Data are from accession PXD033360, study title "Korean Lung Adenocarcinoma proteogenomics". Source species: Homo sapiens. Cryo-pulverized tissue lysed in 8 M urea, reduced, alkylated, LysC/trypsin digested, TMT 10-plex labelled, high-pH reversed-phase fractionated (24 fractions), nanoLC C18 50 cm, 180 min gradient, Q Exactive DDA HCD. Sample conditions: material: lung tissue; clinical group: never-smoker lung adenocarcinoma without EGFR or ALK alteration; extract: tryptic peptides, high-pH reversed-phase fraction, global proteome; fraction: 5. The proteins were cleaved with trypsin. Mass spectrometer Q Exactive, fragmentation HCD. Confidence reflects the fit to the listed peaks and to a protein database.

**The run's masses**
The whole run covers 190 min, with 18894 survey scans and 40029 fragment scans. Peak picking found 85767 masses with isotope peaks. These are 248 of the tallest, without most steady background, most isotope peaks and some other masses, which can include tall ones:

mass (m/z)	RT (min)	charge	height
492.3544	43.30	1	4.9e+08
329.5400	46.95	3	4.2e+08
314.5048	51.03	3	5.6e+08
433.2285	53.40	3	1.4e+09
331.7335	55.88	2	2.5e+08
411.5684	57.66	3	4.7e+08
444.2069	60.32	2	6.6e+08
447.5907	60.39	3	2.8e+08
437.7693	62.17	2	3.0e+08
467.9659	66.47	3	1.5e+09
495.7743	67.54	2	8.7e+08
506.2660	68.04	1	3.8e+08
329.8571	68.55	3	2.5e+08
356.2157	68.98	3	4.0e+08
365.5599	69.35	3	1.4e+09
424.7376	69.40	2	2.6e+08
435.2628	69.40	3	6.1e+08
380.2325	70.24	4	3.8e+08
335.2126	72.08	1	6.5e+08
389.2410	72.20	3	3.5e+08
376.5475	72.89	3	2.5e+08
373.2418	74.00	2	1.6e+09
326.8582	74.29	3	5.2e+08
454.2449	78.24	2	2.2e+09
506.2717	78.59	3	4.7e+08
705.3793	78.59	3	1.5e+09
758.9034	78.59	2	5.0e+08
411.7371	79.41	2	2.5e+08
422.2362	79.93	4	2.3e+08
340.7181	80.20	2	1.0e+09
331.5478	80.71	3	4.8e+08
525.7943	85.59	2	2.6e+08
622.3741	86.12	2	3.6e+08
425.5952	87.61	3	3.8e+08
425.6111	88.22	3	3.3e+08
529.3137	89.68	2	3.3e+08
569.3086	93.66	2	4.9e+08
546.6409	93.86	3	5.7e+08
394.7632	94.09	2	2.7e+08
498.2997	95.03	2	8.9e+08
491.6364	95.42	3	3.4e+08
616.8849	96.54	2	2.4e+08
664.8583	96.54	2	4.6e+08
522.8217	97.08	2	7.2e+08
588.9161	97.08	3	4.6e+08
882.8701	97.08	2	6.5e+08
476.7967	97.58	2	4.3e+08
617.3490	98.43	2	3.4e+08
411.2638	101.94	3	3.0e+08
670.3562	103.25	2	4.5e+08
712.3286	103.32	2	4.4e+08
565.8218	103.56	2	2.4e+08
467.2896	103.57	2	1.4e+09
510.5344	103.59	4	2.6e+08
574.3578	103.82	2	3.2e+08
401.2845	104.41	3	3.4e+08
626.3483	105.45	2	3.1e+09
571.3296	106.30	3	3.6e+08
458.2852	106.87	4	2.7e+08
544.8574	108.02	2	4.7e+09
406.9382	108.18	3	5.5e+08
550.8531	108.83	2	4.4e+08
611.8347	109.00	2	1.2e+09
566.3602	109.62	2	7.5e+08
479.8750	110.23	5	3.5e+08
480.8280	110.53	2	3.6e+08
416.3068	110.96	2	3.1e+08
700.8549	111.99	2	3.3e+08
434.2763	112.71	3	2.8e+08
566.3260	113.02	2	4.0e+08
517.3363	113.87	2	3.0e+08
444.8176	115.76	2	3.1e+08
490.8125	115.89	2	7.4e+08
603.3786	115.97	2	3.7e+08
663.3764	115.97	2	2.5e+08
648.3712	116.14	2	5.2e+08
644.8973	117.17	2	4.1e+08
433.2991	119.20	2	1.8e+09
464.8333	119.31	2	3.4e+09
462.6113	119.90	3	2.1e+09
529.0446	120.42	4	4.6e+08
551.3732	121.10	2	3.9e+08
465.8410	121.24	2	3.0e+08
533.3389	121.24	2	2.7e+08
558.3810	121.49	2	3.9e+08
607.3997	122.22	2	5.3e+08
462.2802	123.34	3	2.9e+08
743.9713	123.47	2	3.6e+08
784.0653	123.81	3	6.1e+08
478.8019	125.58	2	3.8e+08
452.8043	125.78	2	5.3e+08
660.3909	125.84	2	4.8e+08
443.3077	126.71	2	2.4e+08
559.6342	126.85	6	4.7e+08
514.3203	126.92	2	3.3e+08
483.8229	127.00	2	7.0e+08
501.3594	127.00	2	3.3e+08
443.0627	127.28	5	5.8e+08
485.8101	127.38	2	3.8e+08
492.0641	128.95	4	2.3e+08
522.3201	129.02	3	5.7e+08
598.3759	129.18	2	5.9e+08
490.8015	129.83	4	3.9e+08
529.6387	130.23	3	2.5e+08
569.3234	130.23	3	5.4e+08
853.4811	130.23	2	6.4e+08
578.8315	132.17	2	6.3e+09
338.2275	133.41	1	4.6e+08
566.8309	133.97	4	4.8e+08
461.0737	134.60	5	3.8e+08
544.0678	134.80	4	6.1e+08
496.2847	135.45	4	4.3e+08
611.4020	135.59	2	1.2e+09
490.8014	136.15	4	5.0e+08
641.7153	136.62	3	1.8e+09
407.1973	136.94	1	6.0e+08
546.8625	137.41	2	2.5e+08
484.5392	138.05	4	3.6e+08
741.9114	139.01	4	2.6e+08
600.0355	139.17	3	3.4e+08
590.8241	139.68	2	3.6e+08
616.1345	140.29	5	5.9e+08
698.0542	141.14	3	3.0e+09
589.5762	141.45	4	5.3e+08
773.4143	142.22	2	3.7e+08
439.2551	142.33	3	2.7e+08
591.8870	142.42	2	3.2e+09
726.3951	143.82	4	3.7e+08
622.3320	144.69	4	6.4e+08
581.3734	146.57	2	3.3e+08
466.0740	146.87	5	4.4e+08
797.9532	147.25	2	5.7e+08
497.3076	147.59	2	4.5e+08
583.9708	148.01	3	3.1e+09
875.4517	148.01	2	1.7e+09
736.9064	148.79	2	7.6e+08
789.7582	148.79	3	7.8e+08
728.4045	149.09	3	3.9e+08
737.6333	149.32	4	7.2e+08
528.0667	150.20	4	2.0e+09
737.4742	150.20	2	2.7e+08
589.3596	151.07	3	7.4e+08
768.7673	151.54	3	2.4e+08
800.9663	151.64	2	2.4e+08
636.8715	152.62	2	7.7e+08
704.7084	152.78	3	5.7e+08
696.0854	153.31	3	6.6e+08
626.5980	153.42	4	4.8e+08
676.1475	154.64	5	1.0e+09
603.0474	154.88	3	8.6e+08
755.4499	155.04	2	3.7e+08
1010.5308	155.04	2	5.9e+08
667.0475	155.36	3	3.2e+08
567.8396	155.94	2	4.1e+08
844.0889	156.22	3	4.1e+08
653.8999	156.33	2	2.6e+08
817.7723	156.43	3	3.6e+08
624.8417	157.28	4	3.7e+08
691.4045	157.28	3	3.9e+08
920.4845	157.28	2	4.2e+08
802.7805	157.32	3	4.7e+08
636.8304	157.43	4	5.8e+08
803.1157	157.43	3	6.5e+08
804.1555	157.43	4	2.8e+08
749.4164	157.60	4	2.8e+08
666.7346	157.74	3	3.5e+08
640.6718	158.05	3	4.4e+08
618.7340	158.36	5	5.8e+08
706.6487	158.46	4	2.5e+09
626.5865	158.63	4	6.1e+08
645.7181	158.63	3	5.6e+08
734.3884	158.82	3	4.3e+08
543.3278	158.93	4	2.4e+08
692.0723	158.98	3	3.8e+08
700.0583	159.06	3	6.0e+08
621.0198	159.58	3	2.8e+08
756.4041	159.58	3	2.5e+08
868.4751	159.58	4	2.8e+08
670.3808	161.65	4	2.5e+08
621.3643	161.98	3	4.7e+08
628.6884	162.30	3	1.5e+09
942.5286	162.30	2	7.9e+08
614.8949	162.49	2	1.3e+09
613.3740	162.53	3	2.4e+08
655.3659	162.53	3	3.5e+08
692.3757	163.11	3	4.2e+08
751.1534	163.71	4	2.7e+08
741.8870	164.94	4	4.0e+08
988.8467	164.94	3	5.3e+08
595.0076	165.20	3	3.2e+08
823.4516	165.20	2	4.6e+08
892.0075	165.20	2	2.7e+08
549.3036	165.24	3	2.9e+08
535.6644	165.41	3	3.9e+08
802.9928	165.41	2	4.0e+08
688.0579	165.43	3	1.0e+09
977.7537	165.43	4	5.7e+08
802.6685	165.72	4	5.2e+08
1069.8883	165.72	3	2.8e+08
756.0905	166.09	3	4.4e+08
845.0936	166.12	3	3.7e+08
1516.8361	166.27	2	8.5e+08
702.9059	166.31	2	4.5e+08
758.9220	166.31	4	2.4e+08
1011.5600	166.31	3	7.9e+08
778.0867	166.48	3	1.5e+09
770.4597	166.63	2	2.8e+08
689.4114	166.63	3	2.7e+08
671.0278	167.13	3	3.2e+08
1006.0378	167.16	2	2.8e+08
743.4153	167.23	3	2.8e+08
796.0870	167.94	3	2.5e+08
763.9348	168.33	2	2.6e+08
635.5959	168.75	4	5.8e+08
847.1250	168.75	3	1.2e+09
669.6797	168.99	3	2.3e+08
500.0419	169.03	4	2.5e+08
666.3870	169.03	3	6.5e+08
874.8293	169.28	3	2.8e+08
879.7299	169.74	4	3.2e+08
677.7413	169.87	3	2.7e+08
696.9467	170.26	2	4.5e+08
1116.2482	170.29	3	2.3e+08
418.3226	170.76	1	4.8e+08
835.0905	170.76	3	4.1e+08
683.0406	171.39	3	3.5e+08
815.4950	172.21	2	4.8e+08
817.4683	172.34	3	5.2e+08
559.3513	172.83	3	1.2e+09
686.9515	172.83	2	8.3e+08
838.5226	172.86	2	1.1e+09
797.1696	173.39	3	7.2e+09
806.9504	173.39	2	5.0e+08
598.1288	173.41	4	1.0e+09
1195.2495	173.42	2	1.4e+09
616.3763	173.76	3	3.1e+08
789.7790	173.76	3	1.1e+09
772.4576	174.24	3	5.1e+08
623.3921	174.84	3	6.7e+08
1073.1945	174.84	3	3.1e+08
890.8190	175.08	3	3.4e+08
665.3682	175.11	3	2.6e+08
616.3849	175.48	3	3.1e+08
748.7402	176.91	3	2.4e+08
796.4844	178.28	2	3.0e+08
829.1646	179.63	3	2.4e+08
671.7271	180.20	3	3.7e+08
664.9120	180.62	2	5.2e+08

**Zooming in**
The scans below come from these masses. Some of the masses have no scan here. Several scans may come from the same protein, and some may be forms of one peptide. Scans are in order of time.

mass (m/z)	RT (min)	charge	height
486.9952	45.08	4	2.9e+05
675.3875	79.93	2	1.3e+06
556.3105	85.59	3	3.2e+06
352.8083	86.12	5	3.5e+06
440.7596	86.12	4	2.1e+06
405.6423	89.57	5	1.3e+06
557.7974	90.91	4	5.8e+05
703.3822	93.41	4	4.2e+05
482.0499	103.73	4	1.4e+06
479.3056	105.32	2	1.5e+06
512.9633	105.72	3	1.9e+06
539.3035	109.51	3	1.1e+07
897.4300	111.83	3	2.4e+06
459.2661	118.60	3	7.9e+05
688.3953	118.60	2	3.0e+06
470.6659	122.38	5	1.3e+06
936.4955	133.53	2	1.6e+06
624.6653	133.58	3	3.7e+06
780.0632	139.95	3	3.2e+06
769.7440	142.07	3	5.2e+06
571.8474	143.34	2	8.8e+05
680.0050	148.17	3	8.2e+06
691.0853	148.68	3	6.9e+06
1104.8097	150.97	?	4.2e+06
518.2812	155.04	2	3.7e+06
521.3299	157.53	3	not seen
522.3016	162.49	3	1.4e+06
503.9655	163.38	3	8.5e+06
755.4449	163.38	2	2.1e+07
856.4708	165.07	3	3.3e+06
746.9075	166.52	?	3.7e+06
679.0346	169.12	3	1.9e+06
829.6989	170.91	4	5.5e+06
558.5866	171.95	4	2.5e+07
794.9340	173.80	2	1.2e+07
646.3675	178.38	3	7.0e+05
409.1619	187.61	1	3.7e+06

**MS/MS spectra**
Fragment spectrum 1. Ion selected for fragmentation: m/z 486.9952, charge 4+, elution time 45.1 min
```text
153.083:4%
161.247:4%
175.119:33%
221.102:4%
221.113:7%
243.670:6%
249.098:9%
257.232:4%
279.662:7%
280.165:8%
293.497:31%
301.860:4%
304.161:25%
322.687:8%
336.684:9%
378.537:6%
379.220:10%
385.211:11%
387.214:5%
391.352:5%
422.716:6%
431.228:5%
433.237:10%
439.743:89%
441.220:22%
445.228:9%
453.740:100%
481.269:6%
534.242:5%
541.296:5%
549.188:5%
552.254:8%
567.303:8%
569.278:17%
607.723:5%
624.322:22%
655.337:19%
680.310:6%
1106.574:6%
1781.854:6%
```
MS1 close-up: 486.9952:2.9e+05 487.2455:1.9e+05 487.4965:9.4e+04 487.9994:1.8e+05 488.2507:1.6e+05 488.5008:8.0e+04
Peptide matches:
- [+229.1629]-GRDNPHINNEQHER	99%
Matched peaks:
453.740 b6++
175.119 y1
304.161 y2
441.220 y3
624.322 b9++
655.337 b4-NH3
569.278 y4
385.211 b5++
445.228 b6-NH3++
336.684 b4++
567.303 b8++
552.254 y4-NH3
221.113 y3++
279.662 b3++
378.537 b8+++
680.310 y5-H2O
541.296 b3-NH3

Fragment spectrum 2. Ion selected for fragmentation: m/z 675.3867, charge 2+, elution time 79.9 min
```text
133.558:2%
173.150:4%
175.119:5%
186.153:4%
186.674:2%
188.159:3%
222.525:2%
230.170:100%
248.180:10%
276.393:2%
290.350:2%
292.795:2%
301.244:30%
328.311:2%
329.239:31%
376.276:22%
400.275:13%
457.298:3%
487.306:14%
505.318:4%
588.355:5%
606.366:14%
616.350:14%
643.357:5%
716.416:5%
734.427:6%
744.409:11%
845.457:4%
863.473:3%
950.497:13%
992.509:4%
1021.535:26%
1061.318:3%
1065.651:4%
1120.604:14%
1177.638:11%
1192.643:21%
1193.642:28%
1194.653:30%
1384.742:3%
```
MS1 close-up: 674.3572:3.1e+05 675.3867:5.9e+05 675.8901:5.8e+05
Peptide matches:
- [+229.1629]-VASEQTEK[+229.1629]	99%
Matched peaks:
230.170 tag ion
329.239 b1
301.244 a1
1021.535 y7
376.276 y1
616.350 b4
606.366 y3
487.306 b3
400.275 b2
950.497 y6
744.409 b5
734.427 y4
716.416 y4-H2O
588.355 y3-H2O
845.457 b6
505.318 y2
863.473 y5

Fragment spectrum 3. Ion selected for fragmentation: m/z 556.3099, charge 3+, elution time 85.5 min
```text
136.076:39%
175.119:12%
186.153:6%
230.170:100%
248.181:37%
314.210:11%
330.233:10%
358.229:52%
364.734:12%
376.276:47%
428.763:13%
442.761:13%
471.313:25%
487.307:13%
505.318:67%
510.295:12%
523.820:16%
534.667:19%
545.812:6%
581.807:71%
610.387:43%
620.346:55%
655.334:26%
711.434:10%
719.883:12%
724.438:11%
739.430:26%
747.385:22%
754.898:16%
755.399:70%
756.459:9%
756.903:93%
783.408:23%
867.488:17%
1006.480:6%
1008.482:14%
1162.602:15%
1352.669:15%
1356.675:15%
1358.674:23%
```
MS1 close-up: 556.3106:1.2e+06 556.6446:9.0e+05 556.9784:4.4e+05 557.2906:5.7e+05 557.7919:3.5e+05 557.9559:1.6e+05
Peptide matches:
- [+229.1629]-QLREQYDEK[+229.1629]	99%
Matched peaks:
230.170 tag ion
581.807 b7++
505.318 y2
620.346 y3
358.229 b1
376.276 y1
610.387 b3-NH3
136.076 imm(Y)
739.430 b4-NH3
471.313 b2
783.408 y4
867.488 b5-NH3
1162.602 b7
442.761 b5++
487.307 y2-H2O
314.210 b3++
330.233 a1
756.459 b4

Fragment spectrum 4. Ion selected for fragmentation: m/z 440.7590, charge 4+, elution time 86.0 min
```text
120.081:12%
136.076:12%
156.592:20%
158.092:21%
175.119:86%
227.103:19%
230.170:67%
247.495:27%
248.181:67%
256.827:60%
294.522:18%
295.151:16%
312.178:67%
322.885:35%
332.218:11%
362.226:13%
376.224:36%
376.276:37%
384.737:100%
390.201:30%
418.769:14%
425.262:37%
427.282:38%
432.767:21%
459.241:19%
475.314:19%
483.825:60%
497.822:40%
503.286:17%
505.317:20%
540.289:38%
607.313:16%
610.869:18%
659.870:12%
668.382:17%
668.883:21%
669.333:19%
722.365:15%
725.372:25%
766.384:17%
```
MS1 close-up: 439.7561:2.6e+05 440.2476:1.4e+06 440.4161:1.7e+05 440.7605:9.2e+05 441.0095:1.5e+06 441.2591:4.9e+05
Peptide matches:
- [+229.1629]-RRPELIPEDLHR	99%
Matched peaks:
384.737 b4++
175.119 y1
230.170 tag ion
312.178 y2
256.827 b4+++
497.822 b6++
540.289 y4
425.262 y3
376.224 b4-NH3++
432.767 b5-NH3++
668.883 b9++ M+1
158.092 y1-NH3
156.592 y2++
227.103 int(PE)
669.333 y5
610.869 b8++
294.522 b5+++
668.382 b9++
766.384 y6
295.151 y2-NH3
659.870 b9-NH3++
332.218 b6+++

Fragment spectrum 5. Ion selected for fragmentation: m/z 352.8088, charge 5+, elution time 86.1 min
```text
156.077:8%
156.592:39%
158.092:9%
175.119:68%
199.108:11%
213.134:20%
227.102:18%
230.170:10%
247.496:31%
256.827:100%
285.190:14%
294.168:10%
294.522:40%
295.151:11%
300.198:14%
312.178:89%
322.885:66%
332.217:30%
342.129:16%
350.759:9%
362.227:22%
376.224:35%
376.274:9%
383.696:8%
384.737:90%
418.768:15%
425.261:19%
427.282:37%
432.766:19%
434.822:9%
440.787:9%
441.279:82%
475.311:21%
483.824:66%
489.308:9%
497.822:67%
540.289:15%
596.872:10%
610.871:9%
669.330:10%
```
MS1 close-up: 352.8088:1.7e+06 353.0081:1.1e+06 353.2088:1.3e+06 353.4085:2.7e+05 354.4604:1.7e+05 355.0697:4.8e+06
Same neutral mass as scan 4, at another charge and at about the same time. The peaks in common include scan 4's b6+++, b8++, y1, y2, y2++, y3, y4 and y5.
Peptide matches:
- [+229.1629]-RRPELIPEDLHR	99%
Matched peaks:
256.827 b4+++
384.737 b4++
312.178 y2
441.279 b5++
175.119 y1
497.822 b6++
294.522 b5+++
156.592 y2++
376.224 b4-NH3++
332.217 b6+++
213.134 y3++
425.261 y3
432.766 b5-NH3++
227.102 int(PE)
342.129 int(PED)
540.289 y4
295.151 y2-NH3
199.108 int(PE-CO)
230.170 tag ion
294.168 y2-H2O
669.330 y5
158.092 y1-NH3
489.308 b6-NH3++
610.871 b8++
383.696 y6++

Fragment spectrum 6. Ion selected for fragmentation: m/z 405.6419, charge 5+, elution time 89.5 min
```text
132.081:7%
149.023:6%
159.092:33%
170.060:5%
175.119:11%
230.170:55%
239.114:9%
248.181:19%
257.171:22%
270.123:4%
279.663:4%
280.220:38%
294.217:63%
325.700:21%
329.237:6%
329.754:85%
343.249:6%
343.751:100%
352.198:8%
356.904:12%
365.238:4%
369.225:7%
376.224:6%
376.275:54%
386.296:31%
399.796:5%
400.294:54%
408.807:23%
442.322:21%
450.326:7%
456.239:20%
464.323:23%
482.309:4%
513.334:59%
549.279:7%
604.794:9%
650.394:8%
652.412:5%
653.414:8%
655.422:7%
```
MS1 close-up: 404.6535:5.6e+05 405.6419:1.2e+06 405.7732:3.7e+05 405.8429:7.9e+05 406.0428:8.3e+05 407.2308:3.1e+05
Peptide matches:
- [+229.1629]-K[+229.1629]VIQWC[+57.0215]THHK[+229.1629]	99%
Matched peaks:
343.751 b2++
294.217 b1++
513.334 y2
230.170 tag ion
400.294 b3++
376.275 y1
159.092 imm(W)
464.323 b4++
257.171 y2++
325.700 y3++
456.239 y5++
239.114 int(TH)
604.794 y7-NH3++
650.394 y3
549.279 y6++
376.224 y4++

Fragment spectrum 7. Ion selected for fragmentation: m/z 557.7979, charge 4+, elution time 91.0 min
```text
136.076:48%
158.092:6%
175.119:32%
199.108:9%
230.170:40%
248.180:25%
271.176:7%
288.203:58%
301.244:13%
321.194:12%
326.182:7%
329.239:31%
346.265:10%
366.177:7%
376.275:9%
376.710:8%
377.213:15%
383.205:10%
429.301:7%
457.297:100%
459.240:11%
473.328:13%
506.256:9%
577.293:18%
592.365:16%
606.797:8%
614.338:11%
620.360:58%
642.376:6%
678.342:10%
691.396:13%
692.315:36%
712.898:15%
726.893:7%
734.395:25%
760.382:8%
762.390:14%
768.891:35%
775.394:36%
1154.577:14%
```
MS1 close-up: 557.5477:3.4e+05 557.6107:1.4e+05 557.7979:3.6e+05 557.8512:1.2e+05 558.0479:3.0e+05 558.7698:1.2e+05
Peptide matches:
- [+229.1629]-VQYAPERPGPQPTAETTR picked at isotope +1	99%
Matched peaks:
457.297 b2
620.360 b3
136.076 imm(Y)
230.170 tag ion
775.394 y7
768.891 y14++
175.119 y1
329.239 b1
577.293 y5
592.365 a3
377.213 y3
1154.577 y11
691.396 b4
301.244 a1
614.338 b9++
678.342 y6
383.205 int(PER)
506.256 y4
199.108 int(PT)
760.382 y14-NH3++
726.893 b11++
429.301 a2
158.092 y1-NH3

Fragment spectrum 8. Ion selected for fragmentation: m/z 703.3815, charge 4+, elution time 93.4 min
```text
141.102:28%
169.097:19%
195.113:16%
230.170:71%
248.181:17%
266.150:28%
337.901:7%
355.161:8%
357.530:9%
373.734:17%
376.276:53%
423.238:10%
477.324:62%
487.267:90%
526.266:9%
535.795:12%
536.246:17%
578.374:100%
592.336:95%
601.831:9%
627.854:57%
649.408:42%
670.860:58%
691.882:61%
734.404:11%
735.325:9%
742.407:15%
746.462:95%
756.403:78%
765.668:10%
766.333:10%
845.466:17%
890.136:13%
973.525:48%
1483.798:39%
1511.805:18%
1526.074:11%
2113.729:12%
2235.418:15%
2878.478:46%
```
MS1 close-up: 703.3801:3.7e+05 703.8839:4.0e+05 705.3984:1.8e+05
Peptide matches:
- [+229.1629]-RATASEQPLAQEPPASGGSPATTK[+229.1629]	99%
Matched peaks:
578.374 y3
746.462 y5
592.336 b9++
487.267 b7++
756.403 b12++
230.170 tag ion
477.324 y2
691.882 b11++
627.854 b10++
376.276 y1
973.525 b7
649.408 y4
1483.798 a12
141.102 int(PA-CO)
266.150 int(PPA)
169.097 int(PA)
1511.805 b12
845.466 b6
373.734 y5++
195.113 int(PP)
535.795 b8++
423.238 b6++
601.831 y11++
355.161 int(EQP)

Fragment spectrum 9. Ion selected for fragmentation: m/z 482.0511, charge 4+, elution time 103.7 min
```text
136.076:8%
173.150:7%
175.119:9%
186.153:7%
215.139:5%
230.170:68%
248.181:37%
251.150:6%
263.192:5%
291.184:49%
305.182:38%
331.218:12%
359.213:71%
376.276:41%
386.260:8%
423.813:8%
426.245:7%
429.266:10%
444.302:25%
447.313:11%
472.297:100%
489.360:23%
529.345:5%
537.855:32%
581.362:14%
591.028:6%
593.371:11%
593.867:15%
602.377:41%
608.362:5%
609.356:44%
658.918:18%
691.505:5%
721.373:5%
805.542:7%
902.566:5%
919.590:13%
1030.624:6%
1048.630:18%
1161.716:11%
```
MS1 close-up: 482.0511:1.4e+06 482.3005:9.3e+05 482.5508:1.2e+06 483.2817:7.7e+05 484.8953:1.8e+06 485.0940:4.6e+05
Peptide matches:
- [+229.1629]-EIHLENNK[+229.1629]LK[+229.1629]	99%
Matched peaks:
472.297 b2
359.213 b1
230.170 tag ion
609.356 b3
376.276 y1
602.377 y6++
305.182 b3++
537.855 y5++
444.302 a2
489.360 y2
658.918 y7++
593.867 y6-NH3++
581.362 a3
331.218 a1
593.371 y6-H2O++
423.813 y3++
426.245 b5++
251.150 int(IH)
529.345 y5-NH3++

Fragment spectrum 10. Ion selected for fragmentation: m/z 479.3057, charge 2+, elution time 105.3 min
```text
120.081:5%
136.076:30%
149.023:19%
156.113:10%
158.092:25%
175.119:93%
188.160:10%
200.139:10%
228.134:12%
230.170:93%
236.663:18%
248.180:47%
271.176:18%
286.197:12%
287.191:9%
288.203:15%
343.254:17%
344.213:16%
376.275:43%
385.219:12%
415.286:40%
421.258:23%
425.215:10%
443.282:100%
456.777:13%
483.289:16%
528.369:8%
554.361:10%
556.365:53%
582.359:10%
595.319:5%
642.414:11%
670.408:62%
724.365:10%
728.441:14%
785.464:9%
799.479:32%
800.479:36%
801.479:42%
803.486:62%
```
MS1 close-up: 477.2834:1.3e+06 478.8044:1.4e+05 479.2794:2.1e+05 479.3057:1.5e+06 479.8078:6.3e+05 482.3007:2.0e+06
Peptide matches:
- [+229.1629]-GGVINLR	98%
Matched peaks:
443.282 b3
230.170 tag ion
175.119 y1
670.408 b5
556.365 b4
415.286 a3
158.092 y1-NH3
271.176 y2-NH3
344.213 b2
288.203 y2
385.219 y3-NH3
228.134 int(IN)
642.414 a5
200.139 int(IN-CO)
287.191 b1
528.369 a4

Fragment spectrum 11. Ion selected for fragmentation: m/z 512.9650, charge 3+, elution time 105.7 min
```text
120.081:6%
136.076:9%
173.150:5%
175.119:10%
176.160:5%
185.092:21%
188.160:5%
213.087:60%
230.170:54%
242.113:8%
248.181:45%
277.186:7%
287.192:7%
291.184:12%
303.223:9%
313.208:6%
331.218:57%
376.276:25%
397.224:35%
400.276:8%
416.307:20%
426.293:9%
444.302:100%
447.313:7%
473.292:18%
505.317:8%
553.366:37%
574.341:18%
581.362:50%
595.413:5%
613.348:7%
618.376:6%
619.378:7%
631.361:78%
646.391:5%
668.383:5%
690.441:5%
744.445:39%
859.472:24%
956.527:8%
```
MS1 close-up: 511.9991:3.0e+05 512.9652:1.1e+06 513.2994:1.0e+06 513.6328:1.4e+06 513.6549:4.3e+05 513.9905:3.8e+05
Peptide matches:
- [+229.1629]-TLHPDLGTD[-18.0106]K[+229.1629]	90%
Matched peaks:
444.302 b2
631.361 y4
213.087 int(PD)
331.218 b1
230.170 tag ion
581.362 b3
744.445 y5
553.366 a3
397.224 b5++
376.276 y1
859.472 y6
185.092 int(PD-CO)
416.307 a2
574.341 y3
473.292 y2
291.184 b3++
303.223 a1
426.293 b2-H2O
956.527 y7
613.348 y4-H2O

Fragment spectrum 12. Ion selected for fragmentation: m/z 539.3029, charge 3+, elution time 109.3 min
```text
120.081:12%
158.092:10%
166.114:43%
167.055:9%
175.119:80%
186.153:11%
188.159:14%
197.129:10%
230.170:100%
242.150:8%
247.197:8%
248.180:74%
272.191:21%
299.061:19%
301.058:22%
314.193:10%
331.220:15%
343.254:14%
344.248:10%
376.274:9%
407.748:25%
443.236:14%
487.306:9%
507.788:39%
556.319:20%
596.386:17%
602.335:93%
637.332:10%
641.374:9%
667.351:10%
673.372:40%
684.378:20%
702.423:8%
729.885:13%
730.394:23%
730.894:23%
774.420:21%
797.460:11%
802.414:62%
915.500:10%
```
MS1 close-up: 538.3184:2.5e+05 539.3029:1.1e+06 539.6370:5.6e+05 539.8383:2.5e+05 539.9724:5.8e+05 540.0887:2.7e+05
Peptide matches:
- [+229.1629]-LGSDAELQIERR	99%
Matched peaks:
230.170 tag ion
602.335 b4
175.119 y1
802.414 b6
166.114 y2++
673.372 b5
507.788 y8++
407.748 y6++
774.420 a6
684.378 y5-NH3
556.319 y4-NH3
331.220 y2
343.254 b1
443.236 y3-NH3
797.460 y6-NH3
915.500 b7
158.092 y1-NH3
314.193 y2-NH3
637.332 y11++
487.306 b3
242.150 int(LQ)

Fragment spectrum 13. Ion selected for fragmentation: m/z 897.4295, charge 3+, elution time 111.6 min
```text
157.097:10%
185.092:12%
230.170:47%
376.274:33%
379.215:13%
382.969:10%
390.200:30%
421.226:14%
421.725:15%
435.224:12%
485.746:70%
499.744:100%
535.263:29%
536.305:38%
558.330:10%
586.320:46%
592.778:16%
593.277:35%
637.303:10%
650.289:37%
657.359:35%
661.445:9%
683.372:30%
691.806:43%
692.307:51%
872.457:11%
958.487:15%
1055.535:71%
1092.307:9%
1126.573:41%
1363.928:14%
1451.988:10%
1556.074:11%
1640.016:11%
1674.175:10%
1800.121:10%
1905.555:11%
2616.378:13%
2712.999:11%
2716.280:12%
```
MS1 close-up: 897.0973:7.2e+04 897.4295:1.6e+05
Peptide matches:
- [+229.1629]-C[+57.0215]PVAM[+15.9949]EEADDTVAPSSTFC[+57.0215]K[+229.1629] picked at isotope +1	90%
Matched peaks:
1055.535 y7
230.170 tag ion
586.320 b3
1126.573 y8
536.305 y2
657.359 b4
376.274 y1
390.200 b1
683.372 y3
958.487 y6
558.330 a3

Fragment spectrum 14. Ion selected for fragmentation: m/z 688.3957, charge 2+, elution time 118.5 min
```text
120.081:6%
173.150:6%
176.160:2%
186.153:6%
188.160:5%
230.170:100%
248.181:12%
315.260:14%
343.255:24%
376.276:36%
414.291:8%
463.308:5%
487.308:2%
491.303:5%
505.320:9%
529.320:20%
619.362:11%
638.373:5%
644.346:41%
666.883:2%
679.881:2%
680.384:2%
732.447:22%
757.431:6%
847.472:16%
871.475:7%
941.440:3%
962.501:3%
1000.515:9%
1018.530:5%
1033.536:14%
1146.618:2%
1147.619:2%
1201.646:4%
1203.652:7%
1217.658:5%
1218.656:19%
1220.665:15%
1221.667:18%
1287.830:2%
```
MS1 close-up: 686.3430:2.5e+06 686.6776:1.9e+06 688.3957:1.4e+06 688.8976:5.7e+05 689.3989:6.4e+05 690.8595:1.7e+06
Peptide matches:
- [+229.1629]-LADDLNEK[+229.1629]	99%
Matched peaks:
230.170 tag ion
644.346 b4
376.276 y1
343.255 b1
732.447 y4
529.320 b3
847.472 y5
1033.536 y7
315.260 a1
619.362 y3
1000.515 b7
505.320 y2
414.291 b2
871.475 b6
757.431 b5
962.501 y6
680.384 prec-NH3++ M+1
487.308 y2-H2O
679.881 prec-NH3++

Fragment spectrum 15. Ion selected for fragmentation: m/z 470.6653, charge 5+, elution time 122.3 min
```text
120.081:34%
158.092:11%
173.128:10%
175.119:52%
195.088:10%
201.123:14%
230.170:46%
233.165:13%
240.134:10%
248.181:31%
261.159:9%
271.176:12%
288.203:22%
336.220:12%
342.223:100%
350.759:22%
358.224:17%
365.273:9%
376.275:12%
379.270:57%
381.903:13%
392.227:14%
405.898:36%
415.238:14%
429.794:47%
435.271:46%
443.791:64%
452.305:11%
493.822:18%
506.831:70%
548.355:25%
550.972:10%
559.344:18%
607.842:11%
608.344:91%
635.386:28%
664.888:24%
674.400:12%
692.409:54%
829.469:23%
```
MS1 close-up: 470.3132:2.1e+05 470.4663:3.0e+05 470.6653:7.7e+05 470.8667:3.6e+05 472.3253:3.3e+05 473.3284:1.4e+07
Peptide matches:
- [+229.1629]-LK[+229.1629]GEMM[+15.9949]DLQHGSLFLR	60%
- [+229.1629]-LK[+229.1629]GEM[+15.9949]MDLQHGSLFLR	30%
Matched peaks (top candidate):
443.791 b4++
379.270 b3++
692.409 y6
175.119 y1
435.271 y3
230.170 tag ion
120.081 imm(F)
635.386 y5
548.355 y4
829.469 y7
350.759 b2++
288.203 y2
415.238 y7++
201.123 int(SL)
233.165 int(LF-CO)
271.176 y2-NH3
674.400 y6-H2O
158.092 y1-NH3
195.088 int(HG)
173.128 int(SL-CO)
261.159 int(LF)

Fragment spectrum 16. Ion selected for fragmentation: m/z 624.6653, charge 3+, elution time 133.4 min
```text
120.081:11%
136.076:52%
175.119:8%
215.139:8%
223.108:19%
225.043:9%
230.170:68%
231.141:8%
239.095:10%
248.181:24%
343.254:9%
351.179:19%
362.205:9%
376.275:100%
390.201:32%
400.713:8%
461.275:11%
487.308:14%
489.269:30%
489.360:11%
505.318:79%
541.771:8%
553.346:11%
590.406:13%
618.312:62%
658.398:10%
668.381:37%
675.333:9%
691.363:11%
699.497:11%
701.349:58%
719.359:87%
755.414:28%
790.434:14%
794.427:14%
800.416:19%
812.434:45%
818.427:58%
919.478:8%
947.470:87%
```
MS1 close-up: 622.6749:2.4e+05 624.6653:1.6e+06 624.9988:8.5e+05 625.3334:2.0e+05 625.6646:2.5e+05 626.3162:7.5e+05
Peptide matches:
- [+229.1629]-C[+57.0215]VETVELGSYEK[+229.1629]	99%
Matched peaks:
376.275 y1
947.470 b6
719.359 b4
505.318 y2
230.170 tag ion
618.312 b3
818.427 b5
701.349 b4-H2O
136.076 imm(Y)
812.434 y5
668.381 y3
390.201 b1
489.269 b2
755.414 y4
800.416 b5-H2O
794.427 y5-H2O
790.434 a5
487.308 y2-H2O
691.363 a4
461.275 a2
362.205 a1
919.478 a6

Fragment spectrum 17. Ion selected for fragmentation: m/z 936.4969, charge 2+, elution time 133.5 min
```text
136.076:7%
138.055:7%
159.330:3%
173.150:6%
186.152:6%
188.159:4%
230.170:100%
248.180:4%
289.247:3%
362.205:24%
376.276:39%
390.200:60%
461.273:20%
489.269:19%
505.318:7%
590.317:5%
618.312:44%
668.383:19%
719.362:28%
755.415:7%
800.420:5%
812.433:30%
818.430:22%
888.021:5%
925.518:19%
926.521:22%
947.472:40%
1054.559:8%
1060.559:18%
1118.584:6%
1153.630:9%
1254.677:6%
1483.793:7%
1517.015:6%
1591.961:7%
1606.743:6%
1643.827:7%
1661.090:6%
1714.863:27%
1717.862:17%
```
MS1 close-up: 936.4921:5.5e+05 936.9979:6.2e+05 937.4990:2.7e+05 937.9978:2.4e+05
Same neutral mass as scan 16, at another charge and at about the same time. Recurring here: that scan's b4, b5, b6, y1, y2, y3, y4 and y5.
Peptide matches:
- [+229.1629]-C[+57.0215]VETVELGSYEK[+229.1629]	99%
Matched peaks:
230.170 tag ion
390.200 b1
618.312 b3
947.472 b6
376.276 y1
812.433 y5
719.362 b4
362.205 a1
818.430 b5
926.521 y6 M+1
461.273 a2
668.383 y3
925.518 y6
489.269 b2
1060.559 b7
1153.630 y8
1054.559 y7
136.076 imm(Y)
505.318 y2
755.415 y4
1254.677 y9
800.420 b5-H2O
590.317 a3

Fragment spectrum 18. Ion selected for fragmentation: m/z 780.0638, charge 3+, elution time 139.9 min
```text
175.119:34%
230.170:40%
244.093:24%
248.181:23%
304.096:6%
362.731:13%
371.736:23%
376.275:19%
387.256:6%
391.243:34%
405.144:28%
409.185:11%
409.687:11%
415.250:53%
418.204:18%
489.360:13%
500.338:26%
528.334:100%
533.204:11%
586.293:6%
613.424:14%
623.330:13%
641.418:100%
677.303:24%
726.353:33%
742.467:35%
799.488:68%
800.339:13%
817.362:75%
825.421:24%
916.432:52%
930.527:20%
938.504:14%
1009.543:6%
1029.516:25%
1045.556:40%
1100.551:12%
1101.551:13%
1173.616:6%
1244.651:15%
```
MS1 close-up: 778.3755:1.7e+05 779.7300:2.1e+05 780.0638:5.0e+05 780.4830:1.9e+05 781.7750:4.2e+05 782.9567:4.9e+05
Peptide matches:
- [+229.1629]-GQLITGMDQALVGM[+15.9949]C[+57.0215]VNER picked at isotope +1	90%
Matched peaks:
528.334 b3
641.418 b4
817.362 y7-CH4SO
799.488 b6
415.250 b2
916.432 y8-CH4SO
1045.556 b8
230.170 tag ion
742.467 b5
175.119 y1
405.144 int(TGMD)
500.338 a3
1029.516 y9-CH4SO
244.093 int(DQ)
677.303 y5
930.527 b7
418.204 y3
1244.651 b10
613.424 a4
1101.551 y10-CH4SO M+1
1100.551 y10-CH4SO
304.096 int(GMD)
1173.616 b9
387.256 a2

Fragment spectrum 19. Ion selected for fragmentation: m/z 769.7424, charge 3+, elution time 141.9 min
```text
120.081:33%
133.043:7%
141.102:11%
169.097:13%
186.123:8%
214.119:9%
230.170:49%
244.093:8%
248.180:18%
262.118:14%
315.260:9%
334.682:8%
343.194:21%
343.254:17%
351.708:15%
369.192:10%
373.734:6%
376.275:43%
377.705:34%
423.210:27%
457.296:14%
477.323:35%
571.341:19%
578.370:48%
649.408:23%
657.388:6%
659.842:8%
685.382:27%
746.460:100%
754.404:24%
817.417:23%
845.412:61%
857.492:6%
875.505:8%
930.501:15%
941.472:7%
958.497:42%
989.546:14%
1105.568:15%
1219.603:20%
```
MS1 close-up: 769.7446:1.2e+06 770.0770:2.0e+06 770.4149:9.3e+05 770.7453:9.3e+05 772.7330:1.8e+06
Peptide matches:
- [+229.1629]-INNNC[+57.0215]IFNVNEPATTK[+229.1629]	99%
Matched peaks:
746.460 y5
845.412 b5
230.170 tag ion
578.370 y3
376.275 y1
958.497 b6
477.323 y2
120.081 imm(F)
685.382 b4
817.417 a5
649.408 y4
1219.603 b8
571.341 b3
343.254 b1
1105.568 b7
930.501 a6
989.546 y7
457.296 b2
262.118 int(FN)
169.097 int(PA)
141.102 int(PA-CO)
214.119 int(NV)
315.260 a1
244.093 int(NE)
875.505 y6
186.123 int(NV-CO)
941.472 b6-NH3
133.043 imm(C(cam))
657.388 a4
857.492 y6-H2O
373.734 y5++

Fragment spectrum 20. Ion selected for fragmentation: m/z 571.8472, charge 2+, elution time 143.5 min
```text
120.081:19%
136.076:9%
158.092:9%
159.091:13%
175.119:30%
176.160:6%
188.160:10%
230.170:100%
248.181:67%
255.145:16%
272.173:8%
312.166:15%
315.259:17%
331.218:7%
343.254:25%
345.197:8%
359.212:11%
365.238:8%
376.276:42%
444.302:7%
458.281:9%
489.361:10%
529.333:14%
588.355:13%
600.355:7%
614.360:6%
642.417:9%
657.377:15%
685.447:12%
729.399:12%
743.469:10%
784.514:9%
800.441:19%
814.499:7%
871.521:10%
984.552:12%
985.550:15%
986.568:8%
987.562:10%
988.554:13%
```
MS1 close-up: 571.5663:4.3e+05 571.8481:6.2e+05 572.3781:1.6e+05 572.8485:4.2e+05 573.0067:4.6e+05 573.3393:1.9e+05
Peptide matches:
- [+229.1629]-LWITAGPR	99%
Matched peaks:
230.170 tag ion
175.119 y1
343.254 b1
800.441 y7
315.259 a1
255.145 y2-NH3
312.166 y3-NH3
529.333 b2
159.091 imm(W)
871.521 b6
743.469 b4
642.417 b3
158.092 y1-NH3
272.173 y2
814.499 b5
614.360 y6

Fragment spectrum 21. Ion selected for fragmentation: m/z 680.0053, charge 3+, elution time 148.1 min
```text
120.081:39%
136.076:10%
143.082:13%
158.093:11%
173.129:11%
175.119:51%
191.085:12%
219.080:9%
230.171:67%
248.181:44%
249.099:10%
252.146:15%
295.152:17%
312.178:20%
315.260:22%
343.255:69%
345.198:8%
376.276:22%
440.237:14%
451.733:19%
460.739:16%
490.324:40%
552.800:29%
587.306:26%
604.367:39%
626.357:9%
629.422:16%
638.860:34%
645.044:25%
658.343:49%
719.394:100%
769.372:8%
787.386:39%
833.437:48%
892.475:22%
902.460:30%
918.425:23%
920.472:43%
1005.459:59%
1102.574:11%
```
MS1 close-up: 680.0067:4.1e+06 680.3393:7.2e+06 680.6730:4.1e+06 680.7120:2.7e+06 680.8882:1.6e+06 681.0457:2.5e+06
Peptide matches:
- [+229.1629]-IFNDNSLSMEAFQHR	99%
Matched peaks:
719.394 b4
343.255 b1
230.171 tag ion
1005.459 y8
175.119 y1
658.343 y5
833.437 b5
920.472 b6
490.324 b2
604.367 b3
120.081 imm(F)
787.386 y6
902.460 b6-H2O
587.306 y4
918.425 y7
315.260 a1
892.475 a6
312.178 y2
295.152 y2-NH3
440.237 y3
191.085 int(SM-CO)
1102.574 b8-H2O
158.093 y1-NH3
219.080 int(SM)
769.372 y6-H2O

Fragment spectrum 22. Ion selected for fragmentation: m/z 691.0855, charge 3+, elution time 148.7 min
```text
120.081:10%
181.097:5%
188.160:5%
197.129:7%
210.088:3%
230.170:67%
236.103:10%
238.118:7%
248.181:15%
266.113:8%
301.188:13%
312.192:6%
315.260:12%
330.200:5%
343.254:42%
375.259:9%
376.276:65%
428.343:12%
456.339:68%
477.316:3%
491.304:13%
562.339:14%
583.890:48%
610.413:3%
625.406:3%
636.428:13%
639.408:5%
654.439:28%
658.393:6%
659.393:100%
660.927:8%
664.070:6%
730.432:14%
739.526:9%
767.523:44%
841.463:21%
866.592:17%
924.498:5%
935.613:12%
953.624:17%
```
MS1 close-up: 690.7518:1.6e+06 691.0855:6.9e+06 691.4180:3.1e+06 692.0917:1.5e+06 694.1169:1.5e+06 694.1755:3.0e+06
Peptide matches:
- [+229.1629]-LIPTLVSIM[+15.9949]QAPADK[+229.1629]	90%
Matched peaks:
659.393 y4
456.339 b2
230.170 tag ion
376.276 y1
767.523 b5
343.254 b1
654.439 b4
841.463 y6-NH3
953.624 b7
866.592 b6
562.339 y3
730.432 y5
491.304 y2
636.428 b4-H2O
428.343 a2
935.613 b7-H2O
315.260 a1
739.526 a5
312.192 int(IPT)
330.200 y4++

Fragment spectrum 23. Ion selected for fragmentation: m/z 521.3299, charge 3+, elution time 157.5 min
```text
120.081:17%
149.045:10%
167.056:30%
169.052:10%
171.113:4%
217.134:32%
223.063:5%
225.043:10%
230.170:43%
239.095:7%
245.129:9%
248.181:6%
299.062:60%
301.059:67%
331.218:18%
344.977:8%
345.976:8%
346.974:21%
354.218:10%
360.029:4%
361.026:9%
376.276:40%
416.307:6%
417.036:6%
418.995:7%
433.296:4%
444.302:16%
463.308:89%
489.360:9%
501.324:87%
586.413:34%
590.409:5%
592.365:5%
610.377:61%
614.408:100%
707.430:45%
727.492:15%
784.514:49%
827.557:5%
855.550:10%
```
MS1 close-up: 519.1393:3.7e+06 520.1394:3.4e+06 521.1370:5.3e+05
Peptide matches:
- [+229.1629]-TIGIIGAPFSK[+229.1629]	99%
Matched peaks:
614.408 b4
463.308 y2
501.324 b3
610.377 y3
784.514 b6
707.430 y4
230.170 tag ion
376.276 y1
586.413 a4
217.134 int(PF-CO)
331.218 b1
120.081 imm(F)
444.302 b2
727.492 b5
354.218 y4++
855.550 b7
245.129 int(PF)
416.307 a2
827.557 a7
592.365 y3-H2O
171.113 int(IG)

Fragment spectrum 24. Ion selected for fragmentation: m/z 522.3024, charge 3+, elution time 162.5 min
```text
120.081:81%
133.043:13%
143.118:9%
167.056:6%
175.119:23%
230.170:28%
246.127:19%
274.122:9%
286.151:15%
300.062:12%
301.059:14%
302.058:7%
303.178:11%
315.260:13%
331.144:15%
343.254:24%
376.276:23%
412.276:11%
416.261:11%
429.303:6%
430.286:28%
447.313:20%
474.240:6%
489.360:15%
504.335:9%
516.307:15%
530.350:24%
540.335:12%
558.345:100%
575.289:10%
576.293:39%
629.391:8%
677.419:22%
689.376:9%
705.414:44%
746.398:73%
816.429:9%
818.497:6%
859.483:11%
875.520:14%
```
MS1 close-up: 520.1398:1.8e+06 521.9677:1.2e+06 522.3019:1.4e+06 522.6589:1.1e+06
Peptide matches:
- [+229.1629]-ISQFLGIC[+57.0215]IQR picked at isotope +1	99%
Matched peaks:
558.345 b3
120.081 imm(F)
746.398 y6
705.414 b4
576.293 y4
230.170 tag ion
430.286 b2
530.350 a3
343.254 b1
175.119 y1
677.419 a4
246.127 int(IC[+57.0215]-CO)
286.151 y2-NH3
331.144 int(GIC[+57.0215])
875.520 b6
133.043 imm(C(cam))
315.260 a1
540.335 b3-H2O
303.178 y2
412.276 b2-H2O
859.483 y7
416.261 y3
274.122 int(IC[+57.0215])
689.376 y5
818.497 b5

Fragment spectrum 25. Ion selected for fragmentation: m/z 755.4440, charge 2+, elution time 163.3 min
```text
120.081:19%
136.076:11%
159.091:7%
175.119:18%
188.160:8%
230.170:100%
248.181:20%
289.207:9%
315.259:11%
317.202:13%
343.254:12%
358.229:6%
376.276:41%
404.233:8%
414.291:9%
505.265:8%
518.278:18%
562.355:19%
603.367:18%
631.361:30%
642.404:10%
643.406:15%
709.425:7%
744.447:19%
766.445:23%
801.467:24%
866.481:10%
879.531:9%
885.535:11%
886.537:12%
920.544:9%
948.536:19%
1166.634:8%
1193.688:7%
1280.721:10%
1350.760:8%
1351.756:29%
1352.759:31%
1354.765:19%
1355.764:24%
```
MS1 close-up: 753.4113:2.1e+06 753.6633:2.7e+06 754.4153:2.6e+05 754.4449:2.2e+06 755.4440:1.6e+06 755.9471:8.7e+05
Peptide matches:
- [+229.1629]-SSGGLLGFWK[+229.1629]	99%
Matched peaks:
230.170 tag ion
376.276 y1
631.361 b5
801.467 b7
766.445 y4
948.536 b8
562.355 y2
744.447 b6
120.081 imm(F)
518.278 b4
603.367 a5
317.202 b1
879.531 y5
289.207 a1
920.544 a8
404.233 b2
159.091 imm(W)
1193.688 y9
709.425 y3

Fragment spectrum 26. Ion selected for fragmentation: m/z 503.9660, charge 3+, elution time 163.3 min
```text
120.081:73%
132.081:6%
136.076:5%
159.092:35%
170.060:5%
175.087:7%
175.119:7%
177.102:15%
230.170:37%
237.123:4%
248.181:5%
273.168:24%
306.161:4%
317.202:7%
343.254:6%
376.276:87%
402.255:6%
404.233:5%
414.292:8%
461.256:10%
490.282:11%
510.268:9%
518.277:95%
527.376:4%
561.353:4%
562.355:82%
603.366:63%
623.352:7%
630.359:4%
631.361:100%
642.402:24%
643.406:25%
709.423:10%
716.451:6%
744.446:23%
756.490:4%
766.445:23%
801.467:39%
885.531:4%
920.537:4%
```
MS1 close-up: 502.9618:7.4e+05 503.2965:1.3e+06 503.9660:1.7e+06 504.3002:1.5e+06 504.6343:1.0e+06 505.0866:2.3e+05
Same neutral mass as scan 25, at another charge and at about the same time. Shared peaks include that scan's b4, b5, b6, b7, y1, y2, y3 and y4.
Peptide matches:
- [+229.1629]-SSGGLLGFWK[+229.1629]	99%
Matched peaks:
631.361 b5
518.277 b4
376.276 y1
562.355 y2
120.081 imm(F)
603.366 a5
801.467 b7
230.170 tag ion
159.092 imm(W)
273.168 y2-NH3++
766.445 y4
744.446 b6
490.282 a4
461.256 b3
709.423 y3
317.202 b1
716.451 a6
404.233 b2

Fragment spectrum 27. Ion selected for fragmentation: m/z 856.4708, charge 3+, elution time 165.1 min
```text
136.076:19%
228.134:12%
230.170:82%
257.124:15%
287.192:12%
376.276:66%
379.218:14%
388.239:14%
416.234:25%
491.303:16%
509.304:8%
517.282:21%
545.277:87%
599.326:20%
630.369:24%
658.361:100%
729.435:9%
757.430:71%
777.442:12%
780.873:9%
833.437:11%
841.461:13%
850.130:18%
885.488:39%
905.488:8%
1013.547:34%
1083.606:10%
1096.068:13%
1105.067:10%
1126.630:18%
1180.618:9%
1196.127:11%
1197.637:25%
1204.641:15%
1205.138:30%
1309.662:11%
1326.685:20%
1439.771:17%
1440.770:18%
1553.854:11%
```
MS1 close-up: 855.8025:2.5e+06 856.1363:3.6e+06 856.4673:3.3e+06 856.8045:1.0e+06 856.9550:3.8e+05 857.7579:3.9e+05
Peptide matches:
- [+229.1629]-GEEIVQQLIENSTTFRDK[+229.1629] picked at isotope +2	99%
Matched peaks:
658.361 b4
545.277 b3
230.170 tag ion
757.430 b5
376.276 y1
885.488 b6
1013.547 b7
416.234 b2
1197.637 y8
630.369 a4
517.282 a3
1326.685 y9
599.326 y8++
1126.630 b8
850.130 prec-NH3+++
1440.770 y10 M+1
1439.771 y10
491.303 y2
257.124 int(QQ)
388.239 a2
228.134 int(VQ)
777.442 y4-NH3
287.192 b1
1309.662 y9-NH3
1083.606 y7
729.435 a5
1180.618 y8-NH3

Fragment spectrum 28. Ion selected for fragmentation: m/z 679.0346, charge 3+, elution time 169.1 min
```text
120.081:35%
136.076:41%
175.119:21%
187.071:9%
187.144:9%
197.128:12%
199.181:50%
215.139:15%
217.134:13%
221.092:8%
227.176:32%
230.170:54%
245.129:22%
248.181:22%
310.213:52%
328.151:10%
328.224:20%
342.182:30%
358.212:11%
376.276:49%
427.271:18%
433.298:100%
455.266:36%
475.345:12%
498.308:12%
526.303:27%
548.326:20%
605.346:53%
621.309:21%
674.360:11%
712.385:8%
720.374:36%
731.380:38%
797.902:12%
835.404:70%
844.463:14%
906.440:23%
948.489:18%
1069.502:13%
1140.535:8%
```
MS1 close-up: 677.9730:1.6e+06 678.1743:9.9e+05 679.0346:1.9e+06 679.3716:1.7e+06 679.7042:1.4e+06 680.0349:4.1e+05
Peptide matches:
- IITIPPFLAYGEDGDGK[+229.1629]	99%
Matched peaks:
433.298 y2
230.170 tag ion
605.346 y4
310.213 b3-H2O
199.181 a2
376.276 y1
136.076 imm(Y)
720.374 y5
455.266 int(IPPF)
120.081 imm(F)
227.176 b2
342.182 int(PPF)
526.303 int(PPFLA)
906.440 y7
245.129 int(PF)
548.326 y3
328.224 b3
215.139 int(IT)
1069.502 y8
217.134 int(PF-CO)
797.902 y13++
197.128 int(IT-H2O)
358.212 int(PFL)
187.071 int(GE)
187.144 int(IT-CO)
1140.535 y9
221.092 int(YG)

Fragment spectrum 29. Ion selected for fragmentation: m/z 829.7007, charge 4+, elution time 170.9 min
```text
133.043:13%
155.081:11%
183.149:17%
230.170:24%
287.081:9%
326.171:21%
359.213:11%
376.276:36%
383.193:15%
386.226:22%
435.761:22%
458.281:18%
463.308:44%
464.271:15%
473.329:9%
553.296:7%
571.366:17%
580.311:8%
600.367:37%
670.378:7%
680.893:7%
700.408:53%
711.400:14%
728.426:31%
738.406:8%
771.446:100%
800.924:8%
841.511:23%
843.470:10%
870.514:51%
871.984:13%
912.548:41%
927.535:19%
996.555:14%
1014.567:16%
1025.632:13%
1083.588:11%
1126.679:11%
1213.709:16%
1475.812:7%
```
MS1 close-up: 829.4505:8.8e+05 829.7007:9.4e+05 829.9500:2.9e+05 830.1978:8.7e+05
Peptide matches:
- [+229.1629]-EVLEAVGSC[+57.0215]LGEVGPIDFSTIAIQHSK[+229.1629] picked at isotope +1	99%
Matched peaks:
771.446 b5
700.408 b4
870.514 b6
463.308 y2
912.548 y6
600.367 y3
376.276 y1
728.426 y4
230.170 tag ion
841.511 y5
326.171 int(PID)
927.535 b7
458.281 b2
571.366 b3
1014.567 b8
1213.709 y9
383.193 int(EVGP)
711.400 y4-NH3
996.555 b8-H2O
133.043 imm(C(cam))
871.984 y14++
1025.632 y7
359.213 b1
155.081 int(GP)
1126.679 y8
843.470 y13++
738.406 y11++
1475.812 y11
680.893 y10++

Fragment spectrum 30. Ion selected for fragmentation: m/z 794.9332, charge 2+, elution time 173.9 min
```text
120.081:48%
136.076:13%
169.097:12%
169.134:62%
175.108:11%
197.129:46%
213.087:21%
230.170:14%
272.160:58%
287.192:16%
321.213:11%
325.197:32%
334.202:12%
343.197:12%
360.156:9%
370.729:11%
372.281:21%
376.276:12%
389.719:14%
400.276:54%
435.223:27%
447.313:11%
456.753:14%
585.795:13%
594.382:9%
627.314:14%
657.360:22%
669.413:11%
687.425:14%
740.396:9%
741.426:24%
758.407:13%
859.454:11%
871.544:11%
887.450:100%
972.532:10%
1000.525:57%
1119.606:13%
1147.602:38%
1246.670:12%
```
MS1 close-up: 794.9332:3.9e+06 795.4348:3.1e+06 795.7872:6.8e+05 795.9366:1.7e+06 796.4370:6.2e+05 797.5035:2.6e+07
Peptide matches:
- [+229.1629]-GLPC[+57.0215]TELFVAPVG	99%
Matched peaks:
887.450 b6
169.134 int(PV-CO)
272.160 y3
1000.525 b7
400.276 b2
120.081 imm(F)
197.129 int(PV)
1147.602 b8
657.360 b4
372.281 a2
287.192 b1
230.170 tag ion
1119.606 a8
758.407 b5
169.097 int(AP)
1246.670 b9
343.197 y4
859.454 a6
175.108 y2
972.532 a7
740.396 b5-H2O

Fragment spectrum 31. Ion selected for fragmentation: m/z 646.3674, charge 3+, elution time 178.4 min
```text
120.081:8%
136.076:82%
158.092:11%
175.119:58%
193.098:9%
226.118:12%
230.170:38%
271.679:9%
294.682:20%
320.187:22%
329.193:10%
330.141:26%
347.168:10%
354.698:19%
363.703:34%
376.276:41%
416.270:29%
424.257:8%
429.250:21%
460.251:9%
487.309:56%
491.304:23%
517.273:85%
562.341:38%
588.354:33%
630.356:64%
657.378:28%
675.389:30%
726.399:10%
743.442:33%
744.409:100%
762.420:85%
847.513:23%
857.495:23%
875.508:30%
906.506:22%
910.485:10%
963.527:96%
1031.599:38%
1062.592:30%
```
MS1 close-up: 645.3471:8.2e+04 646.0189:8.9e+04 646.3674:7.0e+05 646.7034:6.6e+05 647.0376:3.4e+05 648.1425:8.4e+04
Peptide matches:
- [+229.1629]-SVATSSIVGYILGLGDR	99%
Matched peaks:
744.409 b6-H2O
963.527 y9
517.273 y5
762.420 b6
136.076 imm(Y)
630.356 y6
175.119 y1
487.309 b3
230.170 tag ion
1031.599 b9
743.442 y7
588.354 b4
675.389 b5
1062.592 y10
875.508 b7
416.270 b2
657.378 b5-H2O
330.141 y3-NH3
847.513 a7
857.495 b7-H2O
906.506 y8
158.092 y1-NH3
347.168 y3
460.251 y4

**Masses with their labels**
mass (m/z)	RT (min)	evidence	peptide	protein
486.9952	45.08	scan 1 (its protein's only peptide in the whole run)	[+229.1629]-GRDNPHINNEQHER	CCDC50 (rests on one peptide)
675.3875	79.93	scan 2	[+229.1629]-VASEQTEK[+229.1629]	PLEKHO2
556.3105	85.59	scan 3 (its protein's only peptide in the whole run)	[+229.1629]-QLREQYDEK[+229.1629]	PARN (rests on one peptide)
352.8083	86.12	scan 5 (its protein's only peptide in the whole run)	[+229.1629]-RRPELIPEDLHR	ARHGEF12 (rests on one peptide)
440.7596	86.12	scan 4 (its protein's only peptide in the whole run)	[+229.1629]-RRPELIPEDLHR	ARHGEF12 (rests on one peptide)
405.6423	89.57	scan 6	[+229.1629]-K[+229.1629]VIQWC[+57.0215]THHK[+229.1629]	SKP1
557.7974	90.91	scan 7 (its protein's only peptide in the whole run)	[+229.1629]-VQYAPERPGPQPTAETTR picked at isotope +1	ARRB1 (rests on one peptide)
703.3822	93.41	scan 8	[+229.1629]-RATASEQPLAQEPPASGGSPATTK[+229.1629]	LAD1
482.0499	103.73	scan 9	[+229.1629]-EIHLENNK[+229.1629]LK[+229.1629]	ASPN
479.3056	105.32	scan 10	[+229.1629]-GGVINLR	TRMT6
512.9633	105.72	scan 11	[+229.1629]-TLHPDLGTD[-18.0106]K[+229.1629]	LDHA
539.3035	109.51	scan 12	[+229.1629]-LGSDAELQIERR	FKBP9
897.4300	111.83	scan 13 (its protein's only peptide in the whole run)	[+229.1629]-C[+57.0215]PVAM[+15.9949]EEADDTVAPSSTFC[+57.0215]K[+229.1629] picked at isotope +1	ARRB1 (rests on one peptide)
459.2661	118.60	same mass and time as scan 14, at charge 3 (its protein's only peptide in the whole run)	[+229.1629]-LADDLNEK[+229.1629]	MRTFB (or a close relative) (rests on one peptide)
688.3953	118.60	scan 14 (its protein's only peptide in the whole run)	[+229.1629]-LADDLNEK[+229.1629]	MRTFB (or a close relative) (rests on one peptide)
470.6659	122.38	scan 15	[+229.1629]-LK[+229.1629]GEMM[+15.9949]DLQHGSLFLR (site uncertain)	LDHA
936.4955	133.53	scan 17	[+229.1629]-C[+57.0215]VETVELGSYEK[+229.1629]	PLEKHO2
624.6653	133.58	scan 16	[+229.1629]-C[+57.0215]VETVELGSYEK[+229.1629]	PLEKHO2
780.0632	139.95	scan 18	[+229.1629]-GQLITGMDQALVGM[+15.9949]C[+57.0215]VNER picked at isotope +1	FKBP9
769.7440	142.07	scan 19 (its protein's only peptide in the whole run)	[+229.1629]-INNNC[+57.0215]IFNVNEPATTK[+229.1629]	GNPAT (rests on one peptide)
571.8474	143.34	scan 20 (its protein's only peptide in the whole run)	[+229.1629]-LWITAGPR	IFT52 (rests on one peptide)
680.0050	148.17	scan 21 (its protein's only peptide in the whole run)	[+229.1629]-IFNDNSLSMEAFQHR	STAT6 (rests on one peptide)
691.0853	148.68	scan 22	[+229.1629]-LIPTLVSIM[+15.9949]QAPADK[+229.1629]	IPO9
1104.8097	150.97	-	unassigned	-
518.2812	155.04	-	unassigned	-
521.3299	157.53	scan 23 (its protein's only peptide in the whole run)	[+229.1629]-TIGIIGAPFSK[+229.1629]	ARG1 (rests on one peptide)
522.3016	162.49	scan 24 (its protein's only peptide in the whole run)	[+229.1629]-ISQFLGIC[+57.0215]IQR picked at isotope +1	MRPL19 (rests on one peptide)
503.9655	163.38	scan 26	[+229.1629]-SSGGLLGFWK[+229.1629]	PLEKHO2
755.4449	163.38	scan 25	[+229.1629]-SSGGLLGFWK[+229.1629]	PLEKHO2
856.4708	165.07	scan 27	[+229.1629]-GEEIVQQLIENSTTFRDK[+229.1629] picked at isotope +2	TRMT6
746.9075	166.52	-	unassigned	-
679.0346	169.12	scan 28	IITIPPFLAYGEDGDGK[+229.1629]	FKBP9
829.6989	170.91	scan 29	[+229.1629]-EVLEAVGSC[+57.0215]LGEVGPIDFSTIAIQHSK[+229.1629] picked at isotope +1	ATM
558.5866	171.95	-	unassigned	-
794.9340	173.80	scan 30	[+229.1629]-GLPC[+57.0215]TELFVAPVG	LAD1
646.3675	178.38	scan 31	[+229.1629]-SVATSSIVGYILGLGDR	ATM
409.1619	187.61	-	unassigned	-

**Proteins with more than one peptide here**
- Scans 2, 16, 17, 25 and 26: 3 peptides of Pleckstrin homology domain-containing family O member 2 (PLEKHO2, Q8TD55). These scans cover residues 28-37, 59-70 and 418-425 of its 490 residues.
- Scans 7 and 13: 2 peptides of Beta-arrestin-1 (ARRB1, P49407). These scans cover residues 171-188 and 251-270 of its 418 residues.
- Scans 8 and 30: 2 peptides of Ladinin-1 (LAD1, O00515). These scans cover residues 283-306 and 425-437 of its 517 residues.
- Scans 10 and 27: 2 peptides of tRNA (adenine(58)-N(1))-methyltransferase non-catalytic subunit TRM6 (TRMT6, Q9UJA5). These scans cover residues 121-138 and 418-424 of its 497 residues.
- Scans 11 and 15: 2 peptides of L-lactate dehydrogenase A chain (LDHA, P00338). These scans cover residues 58-73 and 213-222 of its 332 residues.
- Scans 12, 18 and 28: 3 peptides of Peptidyl-prolyl cis-trans isomerase FKBP9 (FKBP9, O95302). These scans cover residues 30-41, 88-106 and 220-236 of its 570 residues.
- Scans 29 and 31: 2 peptides of Serine-protein kinase ATM (ATM, Q13315). These scans cover residues 1666-1692 and 2855-2871 of its 3056 residues.